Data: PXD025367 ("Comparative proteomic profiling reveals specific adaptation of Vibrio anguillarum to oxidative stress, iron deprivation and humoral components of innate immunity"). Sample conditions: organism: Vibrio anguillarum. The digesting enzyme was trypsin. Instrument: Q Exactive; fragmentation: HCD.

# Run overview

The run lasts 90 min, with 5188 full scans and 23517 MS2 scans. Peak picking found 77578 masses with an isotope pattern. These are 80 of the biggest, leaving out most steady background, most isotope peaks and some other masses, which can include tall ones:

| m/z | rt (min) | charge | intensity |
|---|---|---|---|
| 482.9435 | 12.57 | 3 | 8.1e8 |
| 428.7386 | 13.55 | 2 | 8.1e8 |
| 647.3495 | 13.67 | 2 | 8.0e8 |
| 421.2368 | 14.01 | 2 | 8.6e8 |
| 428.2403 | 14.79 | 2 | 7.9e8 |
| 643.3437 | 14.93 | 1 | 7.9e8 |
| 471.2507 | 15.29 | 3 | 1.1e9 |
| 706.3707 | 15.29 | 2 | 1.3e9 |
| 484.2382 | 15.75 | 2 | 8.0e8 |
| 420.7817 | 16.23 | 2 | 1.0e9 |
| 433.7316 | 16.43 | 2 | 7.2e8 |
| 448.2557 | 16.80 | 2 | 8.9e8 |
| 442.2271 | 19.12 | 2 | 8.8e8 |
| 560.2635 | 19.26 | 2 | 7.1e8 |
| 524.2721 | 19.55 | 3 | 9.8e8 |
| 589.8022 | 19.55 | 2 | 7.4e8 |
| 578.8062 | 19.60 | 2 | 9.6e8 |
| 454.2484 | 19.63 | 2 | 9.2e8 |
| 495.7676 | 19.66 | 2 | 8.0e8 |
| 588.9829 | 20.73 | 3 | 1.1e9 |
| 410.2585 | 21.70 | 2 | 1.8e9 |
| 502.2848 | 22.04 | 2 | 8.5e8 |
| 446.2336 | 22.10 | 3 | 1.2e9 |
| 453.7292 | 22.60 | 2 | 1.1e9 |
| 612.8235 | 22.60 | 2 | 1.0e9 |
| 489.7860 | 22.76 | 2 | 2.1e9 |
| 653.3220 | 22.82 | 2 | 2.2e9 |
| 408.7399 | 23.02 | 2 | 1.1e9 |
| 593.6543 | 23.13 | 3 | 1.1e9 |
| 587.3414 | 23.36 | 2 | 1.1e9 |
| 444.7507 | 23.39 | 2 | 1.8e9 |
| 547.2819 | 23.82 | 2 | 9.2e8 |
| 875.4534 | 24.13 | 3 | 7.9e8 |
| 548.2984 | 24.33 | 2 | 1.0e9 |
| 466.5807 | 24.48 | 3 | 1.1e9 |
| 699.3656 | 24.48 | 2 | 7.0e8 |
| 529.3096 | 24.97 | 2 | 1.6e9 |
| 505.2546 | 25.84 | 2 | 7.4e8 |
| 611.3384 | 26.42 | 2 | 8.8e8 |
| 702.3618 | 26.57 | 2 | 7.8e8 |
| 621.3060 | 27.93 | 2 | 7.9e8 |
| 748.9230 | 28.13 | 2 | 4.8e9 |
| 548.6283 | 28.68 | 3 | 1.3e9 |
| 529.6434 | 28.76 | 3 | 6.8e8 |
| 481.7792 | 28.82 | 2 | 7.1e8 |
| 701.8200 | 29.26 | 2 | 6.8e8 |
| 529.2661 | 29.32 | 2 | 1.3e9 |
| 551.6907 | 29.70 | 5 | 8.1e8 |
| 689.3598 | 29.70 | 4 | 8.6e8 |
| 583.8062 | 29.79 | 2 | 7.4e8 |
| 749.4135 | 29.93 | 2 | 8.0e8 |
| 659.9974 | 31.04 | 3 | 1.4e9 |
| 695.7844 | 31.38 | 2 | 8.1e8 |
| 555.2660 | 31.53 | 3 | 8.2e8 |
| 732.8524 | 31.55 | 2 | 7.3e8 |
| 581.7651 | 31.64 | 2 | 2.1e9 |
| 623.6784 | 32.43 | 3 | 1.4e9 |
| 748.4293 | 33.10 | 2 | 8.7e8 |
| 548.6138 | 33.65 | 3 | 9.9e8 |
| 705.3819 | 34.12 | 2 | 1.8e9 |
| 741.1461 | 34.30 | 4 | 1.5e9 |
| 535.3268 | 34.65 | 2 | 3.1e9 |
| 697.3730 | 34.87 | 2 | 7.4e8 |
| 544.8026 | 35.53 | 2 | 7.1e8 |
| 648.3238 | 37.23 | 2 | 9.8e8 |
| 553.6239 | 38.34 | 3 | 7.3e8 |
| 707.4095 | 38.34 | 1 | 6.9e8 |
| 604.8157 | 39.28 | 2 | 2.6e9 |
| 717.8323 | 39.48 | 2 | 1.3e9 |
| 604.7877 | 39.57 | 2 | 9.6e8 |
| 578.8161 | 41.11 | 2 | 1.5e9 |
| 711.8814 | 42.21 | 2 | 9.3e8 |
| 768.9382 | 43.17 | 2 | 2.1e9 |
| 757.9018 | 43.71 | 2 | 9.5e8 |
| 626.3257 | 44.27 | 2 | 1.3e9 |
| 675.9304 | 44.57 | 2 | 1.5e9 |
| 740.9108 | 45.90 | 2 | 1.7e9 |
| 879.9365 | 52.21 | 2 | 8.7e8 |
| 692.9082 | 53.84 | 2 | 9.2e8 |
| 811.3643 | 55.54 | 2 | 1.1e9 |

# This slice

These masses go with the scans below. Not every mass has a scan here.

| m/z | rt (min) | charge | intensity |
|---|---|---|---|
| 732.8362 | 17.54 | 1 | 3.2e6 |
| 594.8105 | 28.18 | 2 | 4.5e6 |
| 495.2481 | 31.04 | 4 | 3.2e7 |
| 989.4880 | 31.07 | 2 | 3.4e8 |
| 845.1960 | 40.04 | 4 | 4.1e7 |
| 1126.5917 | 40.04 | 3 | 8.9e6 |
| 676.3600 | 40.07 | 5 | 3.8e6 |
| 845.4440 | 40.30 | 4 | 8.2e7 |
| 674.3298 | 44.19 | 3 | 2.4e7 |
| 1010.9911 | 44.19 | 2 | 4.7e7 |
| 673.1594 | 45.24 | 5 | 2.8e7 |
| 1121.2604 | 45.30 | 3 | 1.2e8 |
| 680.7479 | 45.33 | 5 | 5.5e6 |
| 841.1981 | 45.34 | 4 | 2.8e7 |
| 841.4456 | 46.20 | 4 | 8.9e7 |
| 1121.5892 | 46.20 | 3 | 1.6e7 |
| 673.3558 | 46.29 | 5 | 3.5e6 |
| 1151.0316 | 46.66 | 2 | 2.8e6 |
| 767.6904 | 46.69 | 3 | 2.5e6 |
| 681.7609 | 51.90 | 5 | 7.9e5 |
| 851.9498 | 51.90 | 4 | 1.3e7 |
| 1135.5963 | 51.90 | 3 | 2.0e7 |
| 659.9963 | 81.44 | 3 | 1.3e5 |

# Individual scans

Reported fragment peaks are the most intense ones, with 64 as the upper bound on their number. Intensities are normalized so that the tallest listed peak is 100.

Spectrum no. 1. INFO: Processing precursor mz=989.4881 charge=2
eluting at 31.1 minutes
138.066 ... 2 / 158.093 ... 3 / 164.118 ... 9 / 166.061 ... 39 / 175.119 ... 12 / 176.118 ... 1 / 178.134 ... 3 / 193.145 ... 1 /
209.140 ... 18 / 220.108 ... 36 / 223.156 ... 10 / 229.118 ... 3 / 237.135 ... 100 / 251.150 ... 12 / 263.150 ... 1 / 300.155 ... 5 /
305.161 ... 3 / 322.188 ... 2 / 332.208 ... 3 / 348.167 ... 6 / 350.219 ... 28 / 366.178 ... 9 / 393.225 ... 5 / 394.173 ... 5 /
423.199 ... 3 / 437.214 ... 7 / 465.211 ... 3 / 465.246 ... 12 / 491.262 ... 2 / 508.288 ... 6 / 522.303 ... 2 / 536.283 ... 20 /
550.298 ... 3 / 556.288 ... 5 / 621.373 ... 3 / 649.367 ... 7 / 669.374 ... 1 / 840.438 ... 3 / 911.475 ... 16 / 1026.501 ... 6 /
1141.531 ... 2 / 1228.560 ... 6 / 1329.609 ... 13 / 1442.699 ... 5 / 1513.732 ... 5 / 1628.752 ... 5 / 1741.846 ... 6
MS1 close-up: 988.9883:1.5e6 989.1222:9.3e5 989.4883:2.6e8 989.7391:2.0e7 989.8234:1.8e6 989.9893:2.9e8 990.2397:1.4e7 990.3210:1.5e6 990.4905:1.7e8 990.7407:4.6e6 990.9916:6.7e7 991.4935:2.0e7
Matched peaks: y1 (175.12), y2 (322.19), y3 (393.23), y4 (556.29), y5 (669.37), y7 (840.44), y8 (911.48), y9 (1026.50), y10 (1141.53), y11 (1228.56), y12 (1329.61), y13 (1442.70), y14 (1513.73), y15 (1628.75), y16 (1741.85), b2 (237.14), b3 (350.22), b4 (465.25), b5 (536.28), b6 (649.37), y1-17 (158.09), y2-17 (305.16), b3-18 (332.21), a2 (209.14), a5 (508.29), a6 (621.37), int. HL-28 (223.16), int. LD (229.12), int. HL (251.15), int. LDA (300.16), int. HLD (366.18), int. HLDA (437.21)
Sequence: VHLDAITSDDAGNIYAFR
Certainty: 99%

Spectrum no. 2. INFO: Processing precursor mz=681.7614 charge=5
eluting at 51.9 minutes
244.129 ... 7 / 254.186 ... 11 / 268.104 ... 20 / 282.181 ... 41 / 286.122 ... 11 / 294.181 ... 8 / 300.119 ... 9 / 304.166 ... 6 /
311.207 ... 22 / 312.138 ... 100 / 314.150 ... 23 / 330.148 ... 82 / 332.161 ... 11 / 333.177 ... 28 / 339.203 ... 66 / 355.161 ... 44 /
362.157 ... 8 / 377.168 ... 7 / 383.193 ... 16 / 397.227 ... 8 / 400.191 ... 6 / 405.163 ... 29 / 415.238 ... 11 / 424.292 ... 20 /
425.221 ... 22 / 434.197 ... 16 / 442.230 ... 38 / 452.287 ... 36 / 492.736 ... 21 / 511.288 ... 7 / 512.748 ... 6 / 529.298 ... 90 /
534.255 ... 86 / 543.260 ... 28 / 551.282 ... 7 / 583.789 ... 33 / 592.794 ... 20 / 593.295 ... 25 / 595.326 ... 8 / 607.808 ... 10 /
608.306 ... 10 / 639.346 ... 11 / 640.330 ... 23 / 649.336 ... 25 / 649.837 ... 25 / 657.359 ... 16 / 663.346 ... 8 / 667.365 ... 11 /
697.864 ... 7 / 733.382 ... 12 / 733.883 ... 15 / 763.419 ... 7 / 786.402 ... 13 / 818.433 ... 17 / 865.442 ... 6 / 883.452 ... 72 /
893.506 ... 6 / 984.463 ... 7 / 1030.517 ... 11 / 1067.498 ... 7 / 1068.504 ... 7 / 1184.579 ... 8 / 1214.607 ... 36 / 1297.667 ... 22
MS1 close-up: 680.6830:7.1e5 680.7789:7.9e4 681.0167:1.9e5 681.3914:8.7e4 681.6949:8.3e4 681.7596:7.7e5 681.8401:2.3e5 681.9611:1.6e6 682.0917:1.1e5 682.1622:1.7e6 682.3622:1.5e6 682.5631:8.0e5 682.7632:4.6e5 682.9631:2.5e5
Matched peaks: y3 (333.18), y5 (529.30), y6 (657.36), y7 (786.40), y8 (883.45), y8(2+) (442.23), y9 (1030.52), y11 (1214.61), y11(2+) (607.81), b2 (268.10), b3 (405.16), b9 (984.46), b9(2+) (492.74), b10(2+) (543.26), b11 (1184.58), b11(2+) (592.79), b12 (1297.67), b12(2+) (649.34), b13(2+) (697.86), b14(2+) (733.38), b16(2+) (818.43), b22(3+) (763.42), y5-18 (511.29), y6-18 (639.35), y6-17 (640.33), y8-18 (865.44), b6-18(2+) (355.16), b8-18(2+) (434.20), b10-18 (1067.50), b10-18(2+) (534.26), b11-18(2+) (583.79), a3 (377.17), int. LPA (282.18), int. PMT-18 (312.14), int. PSF-18 (314.15), int. PMT (330.15), int. PSF (332.16), int. PALG (339.20), int. PVGE (383.19), int. PALGL (452.29), int. PEQPV (551.28), int. PEQPVG (608.31), b11(2+) M+1 (593.30), b12(2+) M+1 (649.84), b14(2+) M+1 (733.88), b10-18 M+1 (1068.50)
Sequence: (+43.01)-SHHPPQGTVTVLPALGLPMTLPSFPEQPVGEK
Certainty: 80%

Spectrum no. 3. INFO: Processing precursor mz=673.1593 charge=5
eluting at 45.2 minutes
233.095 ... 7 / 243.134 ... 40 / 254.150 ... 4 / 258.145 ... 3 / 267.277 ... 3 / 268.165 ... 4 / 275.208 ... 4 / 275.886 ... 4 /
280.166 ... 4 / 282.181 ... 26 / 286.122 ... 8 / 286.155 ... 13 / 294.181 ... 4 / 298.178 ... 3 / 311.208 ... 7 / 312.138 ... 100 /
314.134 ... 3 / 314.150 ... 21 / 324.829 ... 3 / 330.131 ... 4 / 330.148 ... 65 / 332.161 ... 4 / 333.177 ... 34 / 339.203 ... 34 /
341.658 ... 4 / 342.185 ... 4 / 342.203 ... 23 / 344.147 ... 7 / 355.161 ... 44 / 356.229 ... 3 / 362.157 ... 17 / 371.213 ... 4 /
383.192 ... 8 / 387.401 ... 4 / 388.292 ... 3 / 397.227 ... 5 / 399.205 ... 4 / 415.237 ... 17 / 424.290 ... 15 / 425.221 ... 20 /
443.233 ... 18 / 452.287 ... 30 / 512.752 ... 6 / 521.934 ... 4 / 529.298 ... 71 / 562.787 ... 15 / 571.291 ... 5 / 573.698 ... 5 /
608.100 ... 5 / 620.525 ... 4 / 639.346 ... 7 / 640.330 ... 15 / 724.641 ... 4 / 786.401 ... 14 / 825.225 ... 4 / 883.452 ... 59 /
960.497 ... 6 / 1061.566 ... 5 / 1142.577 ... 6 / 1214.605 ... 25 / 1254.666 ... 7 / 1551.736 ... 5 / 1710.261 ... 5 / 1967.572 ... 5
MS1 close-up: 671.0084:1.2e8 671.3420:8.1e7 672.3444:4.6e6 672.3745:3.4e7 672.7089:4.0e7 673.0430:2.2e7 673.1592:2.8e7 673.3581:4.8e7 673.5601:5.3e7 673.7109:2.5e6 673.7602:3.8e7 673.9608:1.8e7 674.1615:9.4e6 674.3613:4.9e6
Matched peaks: y3 (333.18), y5 (529.30), y7 (786.40), y8 (883.45), y11 (1214.61), b3 (362.16), b11(2+) (571.29), b12 (1254.67), y2-18 (258.15), y6-18 (639.35), y6-17 (640.33), b3-18 (344.15), b10-18(2+) (512.75), int. PVG (254.15), int. GLP (268.17), int. LPS-18 (280.17), int. LPA (282.18), int. LPS (298.18), int. PMT-18 (312.14), int. PSF-18 (314.15), int. PMT (330.15), int. PSF (332.16), int. PALG (339.20), int. LPM (342.19), int. PEQ (355.16), int. PVGE (383.19), int. GLPM (399.21), int. LPMT (443.23), int. PALGL (452.29)
Sequence: SHHPPQGTVTVLPALGLPMTLPSFPEQPVGEK
Certainty: 90%

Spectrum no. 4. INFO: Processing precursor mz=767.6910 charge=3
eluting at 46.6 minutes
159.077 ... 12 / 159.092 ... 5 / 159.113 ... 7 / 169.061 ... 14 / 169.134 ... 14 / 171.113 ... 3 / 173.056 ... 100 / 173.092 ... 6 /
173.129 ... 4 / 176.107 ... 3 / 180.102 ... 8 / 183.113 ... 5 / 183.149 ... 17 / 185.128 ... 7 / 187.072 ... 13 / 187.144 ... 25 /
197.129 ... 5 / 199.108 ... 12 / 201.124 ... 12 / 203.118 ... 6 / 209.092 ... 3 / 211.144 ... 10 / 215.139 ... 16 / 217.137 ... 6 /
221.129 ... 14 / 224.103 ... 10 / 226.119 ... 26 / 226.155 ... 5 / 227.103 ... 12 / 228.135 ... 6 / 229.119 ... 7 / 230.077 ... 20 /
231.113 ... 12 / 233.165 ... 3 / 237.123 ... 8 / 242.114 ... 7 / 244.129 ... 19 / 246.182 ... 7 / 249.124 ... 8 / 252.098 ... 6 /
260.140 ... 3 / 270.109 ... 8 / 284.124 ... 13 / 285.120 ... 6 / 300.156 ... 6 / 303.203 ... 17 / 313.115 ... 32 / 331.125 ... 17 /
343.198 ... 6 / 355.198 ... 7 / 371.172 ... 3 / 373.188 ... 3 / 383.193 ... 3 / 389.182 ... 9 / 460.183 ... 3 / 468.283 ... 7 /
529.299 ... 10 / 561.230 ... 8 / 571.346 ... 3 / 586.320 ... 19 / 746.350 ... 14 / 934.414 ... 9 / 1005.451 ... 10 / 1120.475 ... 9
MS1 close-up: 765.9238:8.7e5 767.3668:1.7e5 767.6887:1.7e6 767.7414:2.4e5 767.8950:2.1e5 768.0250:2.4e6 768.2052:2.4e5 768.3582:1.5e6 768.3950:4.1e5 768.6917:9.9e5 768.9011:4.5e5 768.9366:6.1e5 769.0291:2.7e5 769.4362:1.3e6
Matched peaks: y2 (246.18), y3 (303.20), y5 (529.30), y6 (586.32), y7 (746.35), y9 (934.41), y10 (1005.45), y11 (1120.48), b1 (173.06), b2 (230.08), b3 (331.13), b3-18 (313.12), b4-18 (460.18), b5-18 (561.23), int. GPE (284.12), int. DKV (343.20), int. PEGV (383.19)
Sequence: (+43.01)-EGTFTLFDKVDAGMC(+57.02)GPEGVK
Certainty: 90%

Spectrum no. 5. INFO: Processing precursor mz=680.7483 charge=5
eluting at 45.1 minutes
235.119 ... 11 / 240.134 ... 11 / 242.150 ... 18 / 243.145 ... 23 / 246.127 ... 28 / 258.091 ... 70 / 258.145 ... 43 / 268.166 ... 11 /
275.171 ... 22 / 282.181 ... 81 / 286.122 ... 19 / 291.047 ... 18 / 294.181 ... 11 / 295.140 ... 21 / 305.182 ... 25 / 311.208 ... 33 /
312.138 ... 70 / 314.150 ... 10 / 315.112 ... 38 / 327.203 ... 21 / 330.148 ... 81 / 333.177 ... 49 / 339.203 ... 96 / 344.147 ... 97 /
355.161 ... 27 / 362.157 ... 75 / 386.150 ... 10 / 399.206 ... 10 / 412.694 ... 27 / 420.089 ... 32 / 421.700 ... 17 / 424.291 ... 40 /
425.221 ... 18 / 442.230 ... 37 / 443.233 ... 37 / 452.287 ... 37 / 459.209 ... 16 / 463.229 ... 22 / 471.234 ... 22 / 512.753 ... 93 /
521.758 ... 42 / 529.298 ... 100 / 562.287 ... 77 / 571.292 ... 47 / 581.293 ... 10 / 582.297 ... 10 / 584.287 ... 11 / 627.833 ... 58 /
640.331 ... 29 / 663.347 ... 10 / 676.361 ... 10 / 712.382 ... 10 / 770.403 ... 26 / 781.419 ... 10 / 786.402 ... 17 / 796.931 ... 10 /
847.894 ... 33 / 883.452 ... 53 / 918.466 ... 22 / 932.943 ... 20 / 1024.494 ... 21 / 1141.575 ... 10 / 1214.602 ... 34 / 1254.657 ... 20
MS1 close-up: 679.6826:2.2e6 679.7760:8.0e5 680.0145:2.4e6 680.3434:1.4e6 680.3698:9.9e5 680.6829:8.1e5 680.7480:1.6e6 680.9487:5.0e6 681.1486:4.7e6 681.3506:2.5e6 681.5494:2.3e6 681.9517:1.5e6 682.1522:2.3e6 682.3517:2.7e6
Matched peaks: none
Sequence: no reliable match

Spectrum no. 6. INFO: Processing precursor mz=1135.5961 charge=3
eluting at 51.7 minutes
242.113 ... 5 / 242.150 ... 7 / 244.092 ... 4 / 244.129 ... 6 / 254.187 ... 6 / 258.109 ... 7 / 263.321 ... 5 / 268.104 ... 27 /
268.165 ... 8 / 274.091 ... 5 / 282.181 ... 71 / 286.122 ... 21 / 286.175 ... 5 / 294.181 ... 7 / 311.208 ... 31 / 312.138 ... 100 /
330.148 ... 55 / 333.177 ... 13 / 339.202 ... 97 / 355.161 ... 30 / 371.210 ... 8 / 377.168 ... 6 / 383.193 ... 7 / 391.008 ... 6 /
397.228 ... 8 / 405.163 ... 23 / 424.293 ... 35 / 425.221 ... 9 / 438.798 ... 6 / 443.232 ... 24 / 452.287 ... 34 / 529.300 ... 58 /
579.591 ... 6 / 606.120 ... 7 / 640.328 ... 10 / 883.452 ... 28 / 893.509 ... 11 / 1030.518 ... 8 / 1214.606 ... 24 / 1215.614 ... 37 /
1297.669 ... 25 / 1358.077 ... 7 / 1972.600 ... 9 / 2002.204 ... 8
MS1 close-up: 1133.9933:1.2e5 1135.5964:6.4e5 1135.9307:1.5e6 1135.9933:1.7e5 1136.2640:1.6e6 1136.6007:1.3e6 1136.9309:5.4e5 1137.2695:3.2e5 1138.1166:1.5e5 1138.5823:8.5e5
Matched peaks: none
Sequence: none found

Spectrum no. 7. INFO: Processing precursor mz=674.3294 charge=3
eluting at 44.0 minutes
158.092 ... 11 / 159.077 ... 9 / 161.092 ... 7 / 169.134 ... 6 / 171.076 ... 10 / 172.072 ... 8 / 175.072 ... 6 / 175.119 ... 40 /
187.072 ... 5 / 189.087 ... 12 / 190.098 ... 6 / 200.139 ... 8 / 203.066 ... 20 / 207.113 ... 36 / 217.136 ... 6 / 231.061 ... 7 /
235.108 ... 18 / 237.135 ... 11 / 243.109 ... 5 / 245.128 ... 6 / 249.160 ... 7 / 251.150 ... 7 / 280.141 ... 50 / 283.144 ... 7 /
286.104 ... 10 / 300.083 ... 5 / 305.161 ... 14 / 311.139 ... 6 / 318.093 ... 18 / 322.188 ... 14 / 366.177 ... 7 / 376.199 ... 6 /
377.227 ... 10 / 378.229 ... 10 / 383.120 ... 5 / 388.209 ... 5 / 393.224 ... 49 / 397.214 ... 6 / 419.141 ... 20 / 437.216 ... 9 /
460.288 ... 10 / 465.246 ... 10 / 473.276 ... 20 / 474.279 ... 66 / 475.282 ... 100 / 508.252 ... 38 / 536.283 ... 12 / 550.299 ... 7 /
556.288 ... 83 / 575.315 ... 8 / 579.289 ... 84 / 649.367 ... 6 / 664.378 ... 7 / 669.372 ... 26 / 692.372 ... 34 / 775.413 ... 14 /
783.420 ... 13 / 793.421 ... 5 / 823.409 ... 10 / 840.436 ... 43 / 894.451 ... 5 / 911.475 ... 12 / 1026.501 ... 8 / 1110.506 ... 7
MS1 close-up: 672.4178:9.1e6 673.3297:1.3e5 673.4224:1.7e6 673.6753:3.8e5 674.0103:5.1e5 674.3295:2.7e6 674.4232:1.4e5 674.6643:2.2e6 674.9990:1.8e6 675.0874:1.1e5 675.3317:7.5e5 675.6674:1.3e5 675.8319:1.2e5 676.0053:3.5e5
Relative to scan 1, this peptide measures about 43.00 Da heavier. Shared peaks include that scan's y1, y2, y4, y5, y7, y8 and y9. Moved by the same mass: that scan's b2 to 280.14, b3 to 393.22, b4 to 508.25, b5 to 579.29, b6 to 692.37.
Matched peaks: y1 (175.12), y2 (322.19), y4 (556.29), y5 (669.37), y6 (783.42), y7 (840.44), y8 (911.48), y9 (1026.50), b2 (280.14), b3 (393.22), b4 (508.25), b5 (579.29), b6 (692.37), b7 (793.42), b7(2+) (397.21), b10 (1110.51), y1-17 (158.09), y2-17 (305.16), y3-17 (376.20), y7-17 (823.41), y8-17 (894.45), b7-18 (775.41), b7-18(2+) (388.21), a6 (664.38), int. DA-28 (159.08), int. TS-28 (161.09), int. TS-18 (171.08), int. GN (172.07), int. SD-28 (175.07), int. DA (187.07), int. TS (189.09), int. SD (203.07), int. YA-28 (207.11), int. DD (231.06), int. YA (235.11), int. AGN (243.11), int. HL (251.15), int. SDD-18 (300.08), int. SDD (318.09), int. HLD (366.18), int. TSDD (419.14), int. HLDA (437.22)
Sequence: (+43.01)-VHLDAITSDDAGNIYAFR
Certainty: 90%

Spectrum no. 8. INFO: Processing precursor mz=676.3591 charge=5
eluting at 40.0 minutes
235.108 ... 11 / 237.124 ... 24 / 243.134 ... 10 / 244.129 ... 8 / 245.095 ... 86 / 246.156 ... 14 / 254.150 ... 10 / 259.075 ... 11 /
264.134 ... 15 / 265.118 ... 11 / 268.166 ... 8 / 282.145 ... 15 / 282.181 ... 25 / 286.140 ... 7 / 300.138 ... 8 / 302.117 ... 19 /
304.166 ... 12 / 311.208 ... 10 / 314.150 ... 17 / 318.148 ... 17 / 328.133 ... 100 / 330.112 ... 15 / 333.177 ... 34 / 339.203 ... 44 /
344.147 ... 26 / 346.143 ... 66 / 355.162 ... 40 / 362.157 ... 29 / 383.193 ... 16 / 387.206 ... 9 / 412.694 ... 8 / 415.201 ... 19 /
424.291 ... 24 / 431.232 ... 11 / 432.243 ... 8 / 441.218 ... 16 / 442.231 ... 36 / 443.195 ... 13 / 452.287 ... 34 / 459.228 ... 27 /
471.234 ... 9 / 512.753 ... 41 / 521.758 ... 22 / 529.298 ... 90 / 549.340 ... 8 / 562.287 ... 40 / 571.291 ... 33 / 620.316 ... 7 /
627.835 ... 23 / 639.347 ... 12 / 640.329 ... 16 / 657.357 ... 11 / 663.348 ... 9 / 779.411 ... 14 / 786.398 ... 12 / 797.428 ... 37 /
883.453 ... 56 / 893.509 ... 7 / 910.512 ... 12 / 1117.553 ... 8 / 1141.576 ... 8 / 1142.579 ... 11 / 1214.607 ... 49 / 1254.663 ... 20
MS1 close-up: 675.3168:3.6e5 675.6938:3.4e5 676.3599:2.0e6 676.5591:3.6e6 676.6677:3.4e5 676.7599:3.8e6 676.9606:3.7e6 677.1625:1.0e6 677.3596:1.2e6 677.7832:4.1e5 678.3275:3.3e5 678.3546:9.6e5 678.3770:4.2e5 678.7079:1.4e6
Against scan 3, the neutral mass is about 16.00 Da heavier. Shared peaks include that scan's b3, b11(2+), b12, y3, y5, y7, y8 and y11.
Matched peaks: y3 (333.18), y4 (432.24), y5 (529.30), y6 (657.36), y7 (786.40), y8 (883.45), y8(2+) (442.23), y10 (1117.55), y11 (1214.61), b3 (362.16), b9(2+) (471.23), b10(2+) (521.76), b11 (1141.58), b11(2+) (571.29), b12 (1254.66), b12(2+) (627.84), y6-18 (639.35), y6-17 (640.33), b3-18 (344.15), b8-18(2+) (412.69), b10-18(2+) (512.75), b11-18(2+) (562.29), int. SF (235.11), int. PM(+15.99) (245.10), int. PVG (254.15), int. GLP (268.17), int. LPA (282.18), int. VGE (286.14), int. PM(+15.99)T-18 (328.13), int. PALG (339.20), int. PM(+15.99)T (346.14), int. PEQ (355.16), int. PVGE (383.19), int. GLPM(+15.99) (415.20), int. PALGL (452.29), int. LPM(+15.99)T (459.23), int. PALGLP (549.34), b11 M+1 (1142.58)
Sequence: SHHPPQGTVTVLPALGLPM(+15.99)TLPSFPEQPVGEK
Certainty: 90%

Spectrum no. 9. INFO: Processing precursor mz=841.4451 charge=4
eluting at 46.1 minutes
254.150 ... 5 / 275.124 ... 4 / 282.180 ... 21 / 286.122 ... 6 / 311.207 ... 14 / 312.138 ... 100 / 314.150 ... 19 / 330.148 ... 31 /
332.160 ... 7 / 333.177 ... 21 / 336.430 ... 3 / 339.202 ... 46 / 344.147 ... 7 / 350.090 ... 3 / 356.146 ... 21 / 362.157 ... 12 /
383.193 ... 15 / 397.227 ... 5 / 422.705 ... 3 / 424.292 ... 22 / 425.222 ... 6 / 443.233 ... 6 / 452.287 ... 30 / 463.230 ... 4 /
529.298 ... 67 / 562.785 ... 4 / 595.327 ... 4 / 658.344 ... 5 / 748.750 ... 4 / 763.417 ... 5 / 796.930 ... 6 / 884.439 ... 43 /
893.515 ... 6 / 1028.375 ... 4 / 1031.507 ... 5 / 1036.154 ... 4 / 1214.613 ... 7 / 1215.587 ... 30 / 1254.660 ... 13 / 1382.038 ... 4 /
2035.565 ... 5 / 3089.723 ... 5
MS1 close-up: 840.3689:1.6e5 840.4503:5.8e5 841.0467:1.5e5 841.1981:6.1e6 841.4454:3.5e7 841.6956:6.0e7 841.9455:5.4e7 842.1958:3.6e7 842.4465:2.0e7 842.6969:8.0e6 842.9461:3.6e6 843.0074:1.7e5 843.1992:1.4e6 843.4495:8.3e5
Against scan 3, the neutral mass is about 0.99 Da heavier. The peaks in common include that scan's b3, b12, y3 and y5. Moved by the same mass: scan 3's y8 to 884.44, y11 to 1215.59.
Matched peaks: y3 (333.18), y5 (529.30), y6 (658.34), y8 (884.44), y9 (1031.51), y11 (1215.59), b3 (362.16), b12 (1254.66), b16(2+) (796.93), b3-18 (344.15), int. PVG (254.15), int. LPA (282.18), int. PMT-18 (312.14), int. PSF-18 (314.15), int. PMT (330.15), int. PSF (332.16), int. PALG (339.20), int. PEQ(+0.98) (356.15), int. Q(+0.98)PVG (383.19), int. LPMT (443.23), int. PALGL (452.29)
Sequence: SHHPPQGTVTVLPALGLPMTLPSFPEQ(+0.98)PVGEK
Certainty: 90%

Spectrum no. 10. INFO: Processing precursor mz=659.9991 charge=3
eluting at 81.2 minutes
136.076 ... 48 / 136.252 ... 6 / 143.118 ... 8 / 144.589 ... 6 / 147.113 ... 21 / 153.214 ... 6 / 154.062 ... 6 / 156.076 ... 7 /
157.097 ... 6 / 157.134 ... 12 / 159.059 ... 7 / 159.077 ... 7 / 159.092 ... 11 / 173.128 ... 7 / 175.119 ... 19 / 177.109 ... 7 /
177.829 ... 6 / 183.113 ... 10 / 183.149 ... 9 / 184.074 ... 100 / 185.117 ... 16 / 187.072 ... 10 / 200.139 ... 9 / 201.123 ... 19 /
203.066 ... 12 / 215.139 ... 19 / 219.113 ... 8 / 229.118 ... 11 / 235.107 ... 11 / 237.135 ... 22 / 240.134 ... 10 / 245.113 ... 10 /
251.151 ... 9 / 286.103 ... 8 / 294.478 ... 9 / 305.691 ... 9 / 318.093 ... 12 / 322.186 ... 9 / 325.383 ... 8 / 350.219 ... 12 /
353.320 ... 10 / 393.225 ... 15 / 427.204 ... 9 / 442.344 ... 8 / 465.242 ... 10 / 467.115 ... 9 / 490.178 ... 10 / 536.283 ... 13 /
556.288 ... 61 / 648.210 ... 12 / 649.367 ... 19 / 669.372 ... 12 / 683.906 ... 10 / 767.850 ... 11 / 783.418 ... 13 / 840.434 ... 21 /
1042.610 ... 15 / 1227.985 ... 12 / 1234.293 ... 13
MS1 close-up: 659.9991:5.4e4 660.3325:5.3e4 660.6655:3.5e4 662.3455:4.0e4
Same neutral mass as scan 1, at another charge, but 50 min later. The peaks in common include that scan's b5, b6, y1, y2, y3, y4, y5 and y7.
Matched peaks: y1 (175.12), y2 (322.19), y3 (393.23), y4 (556.29), y5 (669.37), y6 (783.42), y7 (840.43), b2 (237.14), b3 (350.22), b4 (465.24), b5 (536.28), b6 (649.37), int. SDD (318.09), Y immonium (136.08)
Sequence: VHLDAITSDDAGNIYAFR
Certainty: 90%

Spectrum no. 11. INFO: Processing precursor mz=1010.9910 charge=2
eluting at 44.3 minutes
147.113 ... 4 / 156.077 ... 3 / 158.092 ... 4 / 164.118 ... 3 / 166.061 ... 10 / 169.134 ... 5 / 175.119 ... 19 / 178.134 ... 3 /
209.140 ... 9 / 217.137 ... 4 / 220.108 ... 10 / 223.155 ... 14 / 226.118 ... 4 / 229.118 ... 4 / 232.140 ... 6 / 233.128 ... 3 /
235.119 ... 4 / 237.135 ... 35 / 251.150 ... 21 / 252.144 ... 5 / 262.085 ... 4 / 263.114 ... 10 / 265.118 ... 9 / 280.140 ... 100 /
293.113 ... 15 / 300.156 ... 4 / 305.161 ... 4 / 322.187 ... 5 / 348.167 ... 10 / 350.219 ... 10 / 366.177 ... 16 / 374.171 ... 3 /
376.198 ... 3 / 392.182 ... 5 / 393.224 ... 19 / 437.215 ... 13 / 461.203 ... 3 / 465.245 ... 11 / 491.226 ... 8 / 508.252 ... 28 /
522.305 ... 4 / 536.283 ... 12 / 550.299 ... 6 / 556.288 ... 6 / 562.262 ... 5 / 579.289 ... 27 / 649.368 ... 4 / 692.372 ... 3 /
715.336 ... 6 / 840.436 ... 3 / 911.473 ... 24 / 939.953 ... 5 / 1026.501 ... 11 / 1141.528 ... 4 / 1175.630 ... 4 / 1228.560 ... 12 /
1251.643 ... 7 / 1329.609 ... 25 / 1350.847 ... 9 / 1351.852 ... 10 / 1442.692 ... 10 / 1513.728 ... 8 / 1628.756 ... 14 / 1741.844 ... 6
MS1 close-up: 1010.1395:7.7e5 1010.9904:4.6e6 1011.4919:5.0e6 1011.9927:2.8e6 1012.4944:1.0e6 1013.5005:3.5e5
The same neutral mass as scan 7, in a different charge state and at about the same time. The peaks in common include scan 7's b5, b6, y1, y2, y4, y7, y8 and y9.
Matched peaks: y1 (175.12), y2 (322.19), y4 (556.29), y7 (840.44), y8 (911.47), y9 (1026.50), y10 (1141.53), y11 (1228.56), y12 (1329.61), y13 (1442.69), y14 (1513.73), y16 (1741.84), y17(2+) (939.95), b2 (280.14), b3 (393.22), b4 (508.25), b5 (579.29), b6 (692.37), b15 (1628.76), y1-17 (158.09), y2-17 (305.16), y3-17 (376.20), y10-18(2+) (562.26), a2 (252.14), int. HL-28 (223.16), int. LD (229.12), int. HL (251.15), int. LDA (300.16), int. HLD (366.18), int. HLDA (437.22)
Sequence: (+43.01)-VHLDAITSDDAGNIYAFR
Certainty: 85%

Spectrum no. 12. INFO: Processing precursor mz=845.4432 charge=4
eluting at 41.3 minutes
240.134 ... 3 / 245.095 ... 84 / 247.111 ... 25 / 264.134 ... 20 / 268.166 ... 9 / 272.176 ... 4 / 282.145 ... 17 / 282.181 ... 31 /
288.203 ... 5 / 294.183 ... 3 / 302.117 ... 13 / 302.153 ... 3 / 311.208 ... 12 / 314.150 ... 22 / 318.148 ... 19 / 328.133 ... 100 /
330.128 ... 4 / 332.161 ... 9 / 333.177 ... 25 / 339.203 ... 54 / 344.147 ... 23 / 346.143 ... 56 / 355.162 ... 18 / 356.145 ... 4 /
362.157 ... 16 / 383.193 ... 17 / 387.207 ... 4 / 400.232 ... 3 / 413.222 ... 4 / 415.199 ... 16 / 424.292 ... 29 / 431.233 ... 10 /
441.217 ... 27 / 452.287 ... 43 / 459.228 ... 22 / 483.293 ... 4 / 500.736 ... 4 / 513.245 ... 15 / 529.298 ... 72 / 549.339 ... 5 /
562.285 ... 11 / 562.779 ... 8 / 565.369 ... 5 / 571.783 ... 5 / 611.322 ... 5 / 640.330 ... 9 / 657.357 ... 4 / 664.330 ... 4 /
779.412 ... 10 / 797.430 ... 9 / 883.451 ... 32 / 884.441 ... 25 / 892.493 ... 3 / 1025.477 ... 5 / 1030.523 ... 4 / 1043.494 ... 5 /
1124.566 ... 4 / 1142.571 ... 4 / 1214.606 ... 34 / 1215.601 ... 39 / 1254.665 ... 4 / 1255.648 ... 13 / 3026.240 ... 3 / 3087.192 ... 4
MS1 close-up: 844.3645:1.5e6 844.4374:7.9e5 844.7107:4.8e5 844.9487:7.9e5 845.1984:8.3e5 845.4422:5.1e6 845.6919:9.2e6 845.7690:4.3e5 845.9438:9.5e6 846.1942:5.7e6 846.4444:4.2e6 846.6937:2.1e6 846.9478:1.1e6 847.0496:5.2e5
Compared with scan 8, this peptide measures about 0.98 Da heavier. The peaks in common include that scan's b3, y3, y5, y6, y8 and y11. Moved by the same mass, divided by the ion's charge: that scan's b11(2+) to 571.78, b12 to 1255.65.
Matched peaks: y3 (333.18), y5 (529.30), y6 (657.36), y8 (883.45), y9 (1030.52), y11 (1214.61), b3 (362.16), b10 (1043.49), b11(2+) (571.78), b12 (1255.65), b16(2+) (797.43), y6-17 (640.33), b3-18 (344.15), b10-18 (1025.48), b10-18(2+) (513.25), b11-18(2+) (562.78), int. GLP (268.17), int. LPA (282.18), int. PSF-18 (314.15), int. PM(+15.99)T-18 (328.13), int. PSF (332.16), int. PALG (339.20), int. PM(+15.99)T (346.14), int. PEQ (355.16), int. PVGE (383.19), int. GLPM(+15.99) (415.20), int. PALGL (452.29), int. LPM(+15.99)T (459.23), int. PALGLP (549.34), y11 M+1 (1215.60)
Sequence: SHHPPQ(+0.98)GTVTVLPALGLPM(+15.99)TLPSFPEQPVGEK
Certainty: 80%

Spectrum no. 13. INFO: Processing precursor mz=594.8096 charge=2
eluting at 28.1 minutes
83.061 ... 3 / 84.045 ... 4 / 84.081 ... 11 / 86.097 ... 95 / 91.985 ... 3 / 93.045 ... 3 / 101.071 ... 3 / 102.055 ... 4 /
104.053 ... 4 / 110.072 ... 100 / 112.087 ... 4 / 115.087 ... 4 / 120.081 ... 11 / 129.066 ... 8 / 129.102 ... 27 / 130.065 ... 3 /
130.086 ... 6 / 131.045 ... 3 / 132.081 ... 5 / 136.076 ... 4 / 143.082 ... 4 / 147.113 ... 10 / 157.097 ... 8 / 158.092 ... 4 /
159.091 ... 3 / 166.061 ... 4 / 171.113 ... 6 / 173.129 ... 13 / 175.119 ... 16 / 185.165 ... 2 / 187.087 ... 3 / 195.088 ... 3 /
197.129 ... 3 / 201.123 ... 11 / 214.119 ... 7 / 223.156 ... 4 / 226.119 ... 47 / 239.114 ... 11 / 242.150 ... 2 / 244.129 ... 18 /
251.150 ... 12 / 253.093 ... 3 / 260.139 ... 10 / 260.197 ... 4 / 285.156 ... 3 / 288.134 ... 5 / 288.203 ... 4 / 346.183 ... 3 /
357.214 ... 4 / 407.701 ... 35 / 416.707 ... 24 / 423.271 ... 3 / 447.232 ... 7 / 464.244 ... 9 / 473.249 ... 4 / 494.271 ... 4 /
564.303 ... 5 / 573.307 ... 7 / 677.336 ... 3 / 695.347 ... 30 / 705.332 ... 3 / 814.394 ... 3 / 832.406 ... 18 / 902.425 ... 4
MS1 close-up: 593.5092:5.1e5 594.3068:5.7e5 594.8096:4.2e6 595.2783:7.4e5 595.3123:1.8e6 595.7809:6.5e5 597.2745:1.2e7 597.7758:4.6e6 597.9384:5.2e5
Matched peaks: y1 (175.12), y3 (346.18), y4 (447.23), y6 (695.35), y7 (832.41), y7(2+) (416.71), y8(2+) (473.25), b1 (131.05), b2 (244.13), b3 (357.21), b4 (494.27), y1-17 (158.09), y6-18 (677.34), y7-18 (814.39), y7-18(2+) (407.70), y8-18(2+) (464.24), b2-18 (226.12), int. LH-28 (223.16), int. HT (239.11), int. LH (251.15), L/I immonium (86.10), H immonium (110.07), R-17 immonium (112.09), F immonium (120.08)
Sequence: (+43.01)-SLLHTFTGNR
Certainty: 90%

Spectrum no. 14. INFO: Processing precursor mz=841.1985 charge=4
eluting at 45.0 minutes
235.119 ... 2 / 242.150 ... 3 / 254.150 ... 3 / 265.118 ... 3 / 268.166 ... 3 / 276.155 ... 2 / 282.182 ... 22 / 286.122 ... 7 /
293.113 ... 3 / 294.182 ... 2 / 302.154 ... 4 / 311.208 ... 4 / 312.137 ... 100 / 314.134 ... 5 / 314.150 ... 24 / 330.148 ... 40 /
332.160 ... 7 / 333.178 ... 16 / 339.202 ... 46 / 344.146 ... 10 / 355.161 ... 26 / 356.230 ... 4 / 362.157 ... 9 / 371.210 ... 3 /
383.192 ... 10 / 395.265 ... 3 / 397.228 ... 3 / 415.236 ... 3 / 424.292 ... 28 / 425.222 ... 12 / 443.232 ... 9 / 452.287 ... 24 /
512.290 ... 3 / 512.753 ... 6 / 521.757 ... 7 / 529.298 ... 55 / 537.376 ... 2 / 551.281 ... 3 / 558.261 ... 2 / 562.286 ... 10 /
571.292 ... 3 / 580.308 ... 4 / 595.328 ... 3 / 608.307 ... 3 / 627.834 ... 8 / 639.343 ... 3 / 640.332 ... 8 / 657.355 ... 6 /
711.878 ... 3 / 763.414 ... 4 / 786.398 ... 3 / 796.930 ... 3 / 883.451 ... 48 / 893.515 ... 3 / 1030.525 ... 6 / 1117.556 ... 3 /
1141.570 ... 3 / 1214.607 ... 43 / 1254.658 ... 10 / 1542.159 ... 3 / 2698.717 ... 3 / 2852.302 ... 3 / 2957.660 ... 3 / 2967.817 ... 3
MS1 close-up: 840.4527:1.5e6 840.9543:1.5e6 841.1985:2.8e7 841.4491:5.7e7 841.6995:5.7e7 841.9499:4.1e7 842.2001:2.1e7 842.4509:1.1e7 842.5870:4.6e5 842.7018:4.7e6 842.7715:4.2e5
The same neutral mass as scan 3, at another charge and at about the same time. The peaks in common include scan 3's b3, b11(2+), b12, y3, y5, y7, y8 and y11.
Matched peaks: y2 (276.16), y3 (333.18), y5 (529.30), y6 (657.36), y7 (786.40), y8 (883.45), y9 (1030.53), y10 (1117.56), y11 (1214.61), b3 (362.16), b10(2+) (521.76), b11 (1141.57), b11(2+) (571.29), b12 (1254.66), b12(2+) (627.83), b14(2+) (711.88), b16(2+) (796.93), y6-18 (639.34), y6-17 (640.33), b3-18 (344.15), b10-18(2+) (512.75), b11-18(2+) (562.29), int. ALG (242.15), int. PVG (254.15), int. GLP (268.17), int. LPA (282.18), int. PMT-18 (312.14), int. PSF-18 (314.15), int. PMT (330.15), int. PSF (332.16), int. PALG (339.20), int. PEQ (355.16), int. PVGE (383.19), int. LPAL (395.27), int. LPMT (443.23), int. PALGL (452.29), int. PEQPV (551.28), int. PPQGTV (580.31), int. PEQPVG (608.31)
Sequence: SHHPPQGTVTVLPALGLPMTLPSFPEQPVGEK
Certainty: 90%

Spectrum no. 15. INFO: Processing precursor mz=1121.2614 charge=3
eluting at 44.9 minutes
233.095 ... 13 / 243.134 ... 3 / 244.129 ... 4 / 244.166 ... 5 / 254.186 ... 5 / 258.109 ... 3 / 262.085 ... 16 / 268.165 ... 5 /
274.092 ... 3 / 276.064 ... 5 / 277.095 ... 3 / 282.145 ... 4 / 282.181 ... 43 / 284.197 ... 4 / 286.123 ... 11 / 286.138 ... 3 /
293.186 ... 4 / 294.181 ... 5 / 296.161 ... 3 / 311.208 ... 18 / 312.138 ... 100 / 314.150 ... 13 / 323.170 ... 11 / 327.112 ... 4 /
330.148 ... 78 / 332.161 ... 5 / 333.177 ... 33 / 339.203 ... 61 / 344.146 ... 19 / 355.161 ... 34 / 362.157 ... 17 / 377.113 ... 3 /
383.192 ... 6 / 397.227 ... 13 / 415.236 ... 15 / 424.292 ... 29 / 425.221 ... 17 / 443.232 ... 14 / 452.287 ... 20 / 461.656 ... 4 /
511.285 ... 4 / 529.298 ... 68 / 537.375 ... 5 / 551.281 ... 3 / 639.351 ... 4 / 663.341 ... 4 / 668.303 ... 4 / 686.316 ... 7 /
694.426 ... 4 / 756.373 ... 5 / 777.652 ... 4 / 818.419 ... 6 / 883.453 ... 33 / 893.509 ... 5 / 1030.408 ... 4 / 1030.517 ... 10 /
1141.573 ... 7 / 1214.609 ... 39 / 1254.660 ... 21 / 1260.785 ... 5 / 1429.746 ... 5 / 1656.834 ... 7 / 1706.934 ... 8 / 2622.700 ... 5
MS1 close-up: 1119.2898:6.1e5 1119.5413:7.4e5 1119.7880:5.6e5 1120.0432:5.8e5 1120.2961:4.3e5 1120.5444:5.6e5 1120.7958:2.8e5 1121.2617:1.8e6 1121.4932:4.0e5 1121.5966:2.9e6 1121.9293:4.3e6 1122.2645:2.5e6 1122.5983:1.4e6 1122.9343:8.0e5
Same neutral mass as scan 3, in a different charge state and at about the same time. The peaks in common include that scan's b3, b12, y3, y5, y8 and y11.
Matched peaks: y3 (333.18), y5 (529.30), y8 (883.45), y9 (1030.52), y11 (1214.61), y15 (1656.83), b3 (362.16), b11 (1141.57), b12 (1254.66), y5-18 (511.29), y6-18 (639.35), b3-18 (344.15), int. GLP (268.17), int. LPA (282.18), int. LGL (284.20), int. VGE (286.14), int. PMT-18 (312.14), int. PSF-18 (314.15), int. PPQ (323.17), int. PMT (330.15), int. PSF (332.16), int. PALG (339.20), int. PEQ (355.16), int. PVGE (383.19), int. LPMT (443.23), int. PALGL (452.29), int. PEQPV (551.28), int. PSFPEQ (686.32)
Sequence: SHHPPQGTVTVLPALGLPMTLPSFPEQPVGEK
Certainty: 90%

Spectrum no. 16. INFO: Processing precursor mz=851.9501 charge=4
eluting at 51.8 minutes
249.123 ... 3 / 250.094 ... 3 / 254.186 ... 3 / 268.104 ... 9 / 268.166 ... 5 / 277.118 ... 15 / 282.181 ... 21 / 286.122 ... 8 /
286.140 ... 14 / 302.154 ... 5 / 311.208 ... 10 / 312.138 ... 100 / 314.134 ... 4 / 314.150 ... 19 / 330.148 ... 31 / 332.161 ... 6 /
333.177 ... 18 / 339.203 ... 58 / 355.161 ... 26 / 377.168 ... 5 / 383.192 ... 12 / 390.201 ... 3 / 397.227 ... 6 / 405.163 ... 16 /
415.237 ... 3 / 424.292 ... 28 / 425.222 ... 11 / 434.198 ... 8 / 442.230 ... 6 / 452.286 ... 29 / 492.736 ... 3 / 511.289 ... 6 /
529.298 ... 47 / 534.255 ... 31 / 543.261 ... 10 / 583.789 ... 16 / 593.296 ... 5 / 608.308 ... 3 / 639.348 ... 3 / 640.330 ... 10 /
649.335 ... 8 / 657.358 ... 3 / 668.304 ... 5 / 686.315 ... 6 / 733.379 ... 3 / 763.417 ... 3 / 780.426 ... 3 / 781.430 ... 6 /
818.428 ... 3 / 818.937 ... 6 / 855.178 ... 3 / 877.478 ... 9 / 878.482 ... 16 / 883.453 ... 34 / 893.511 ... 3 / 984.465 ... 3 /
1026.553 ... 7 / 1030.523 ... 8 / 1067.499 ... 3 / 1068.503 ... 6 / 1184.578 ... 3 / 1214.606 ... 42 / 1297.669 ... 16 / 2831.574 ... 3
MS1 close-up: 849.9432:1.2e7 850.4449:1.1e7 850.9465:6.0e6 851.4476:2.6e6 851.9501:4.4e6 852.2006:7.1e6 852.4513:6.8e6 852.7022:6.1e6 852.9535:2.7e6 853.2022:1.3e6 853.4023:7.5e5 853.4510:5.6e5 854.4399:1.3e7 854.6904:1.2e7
Matched peaks: y3 (333.18), y5 (529.30), y6 (657.36), y8 (883.45), y8(2+) (442.23), y9 (1030.52), y11 (1214.61), b2 (268.10), b3 (405.16), b9 (984.47), b9(2+) (492.74), b10(2+) (543.26), b11 (1184.58), b12 (1297.67), b12(2+) (649.34), b14(2+) (733.38), b16(2+) (818.43), b22(3+) (763.42), y5-18 (511.29), y6-18 (639.35), y6-17 (640.33), b2-18 (250.09), b6-18(2+) (355.16), b8-18(2+) (434.20), b10-18 (1067.50), b10-18(2+) (534.26), b11-18(2+) (583.79), a3 (377.17), int. GLP (268.17), int. LPA (282.18), int. VGE (286.14), int. PMT-18 (312.14), int. PSF-18 (314.15), int. PMT (330.15), int. PSF (332.16), int. PALG (339.20), int. PVGE (383.19), int. PALGL (452.29), int. PEQPVG (608.31), int. PSFPEQ (686.32), b16(2+) M+1 (818.94)
Sequence: (+43.01)-SHHPPQGTVTVLPALGLPMTLPSFPEQPVGEK
Certainty: 35%

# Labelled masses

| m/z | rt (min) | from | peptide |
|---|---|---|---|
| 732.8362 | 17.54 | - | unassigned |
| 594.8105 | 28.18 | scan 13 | (+43.01)-SLLHTFTGNR |
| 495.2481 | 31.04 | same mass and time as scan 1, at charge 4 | VHLDAITSDDAGNIYAFR |
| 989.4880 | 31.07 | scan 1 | VHLDAITSDDAGNIYAFR |
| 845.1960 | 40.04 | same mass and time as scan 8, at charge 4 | SHHPPQGTVTVLPALGLPM(+15.99)TLPSFPEQPVGEK |
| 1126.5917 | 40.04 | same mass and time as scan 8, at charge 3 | SHHPPQGTVTVLPALGLPM(+15.99)TLPSFPEQPVGEK |
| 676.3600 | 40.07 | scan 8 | SHHPPQGTVTVLPALGLPM(+15.99)TLPSFPEQPVGEK |
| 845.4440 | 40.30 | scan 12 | SHHPPQ(+0.98)GTVTVLPALGLPM(+15.99)TLPSFPEQPVGEK (uncertain) |
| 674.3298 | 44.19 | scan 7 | (+43.01)-VHLDAITSDDAGNIYAFR |
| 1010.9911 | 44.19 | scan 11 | (+43.01)-VHLDAITSDDAGNIYAFR |
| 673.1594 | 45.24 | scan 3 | SHHPPQGTVTVLPALGLPMTLPSFPEQPVGEK |
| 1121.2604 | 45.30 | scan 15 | SHHPPQGTVTVLPALGLPMTLPSFPEQPVGEK |
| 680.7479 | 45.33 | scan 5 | unassigned |
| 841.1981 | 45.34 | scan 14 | SHHPPQGTVTVLPALGLPMTLPSFPEQPVGEK |
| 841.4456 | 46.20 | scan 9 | SHHPPQGTVTVLPALGLPMTLPSFPEQ(+0.98)PVGEK |
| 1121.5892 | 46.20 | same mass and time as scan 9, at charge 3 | SHHPPQGTVTVLPALGLPMTLPSFPEQ(+0.98)PVGEK |
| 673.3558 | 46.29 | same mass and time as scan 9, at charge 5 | SHHPPQGTVTVLPALGLPMTLPSFPEQ(+0.98)PVGEK |
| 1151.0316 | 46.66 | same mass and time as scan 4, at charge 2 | (+43.01)-EGTFTLFDKVDAGMC(+57.02)GPEGVK |
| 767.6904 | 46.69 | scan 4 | (+43.01)-EGTFTLFDKVDAGMC(+57.02)GPEGVK |
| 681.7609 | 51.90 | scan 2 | (+43.01)-SHHPPQGTVTVLPALGLPMTLPSFPEQPVGEK (uncertain) |
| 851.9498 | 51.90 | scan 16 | (+43.01)-SHHPPQGTVTVLPALGLPMTLPSFPEQPVGEK (only a guess) |
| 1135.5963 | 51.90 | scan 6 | unassigned |
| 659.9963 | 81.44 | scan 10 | VHLDAITSDDAGNIYAFR |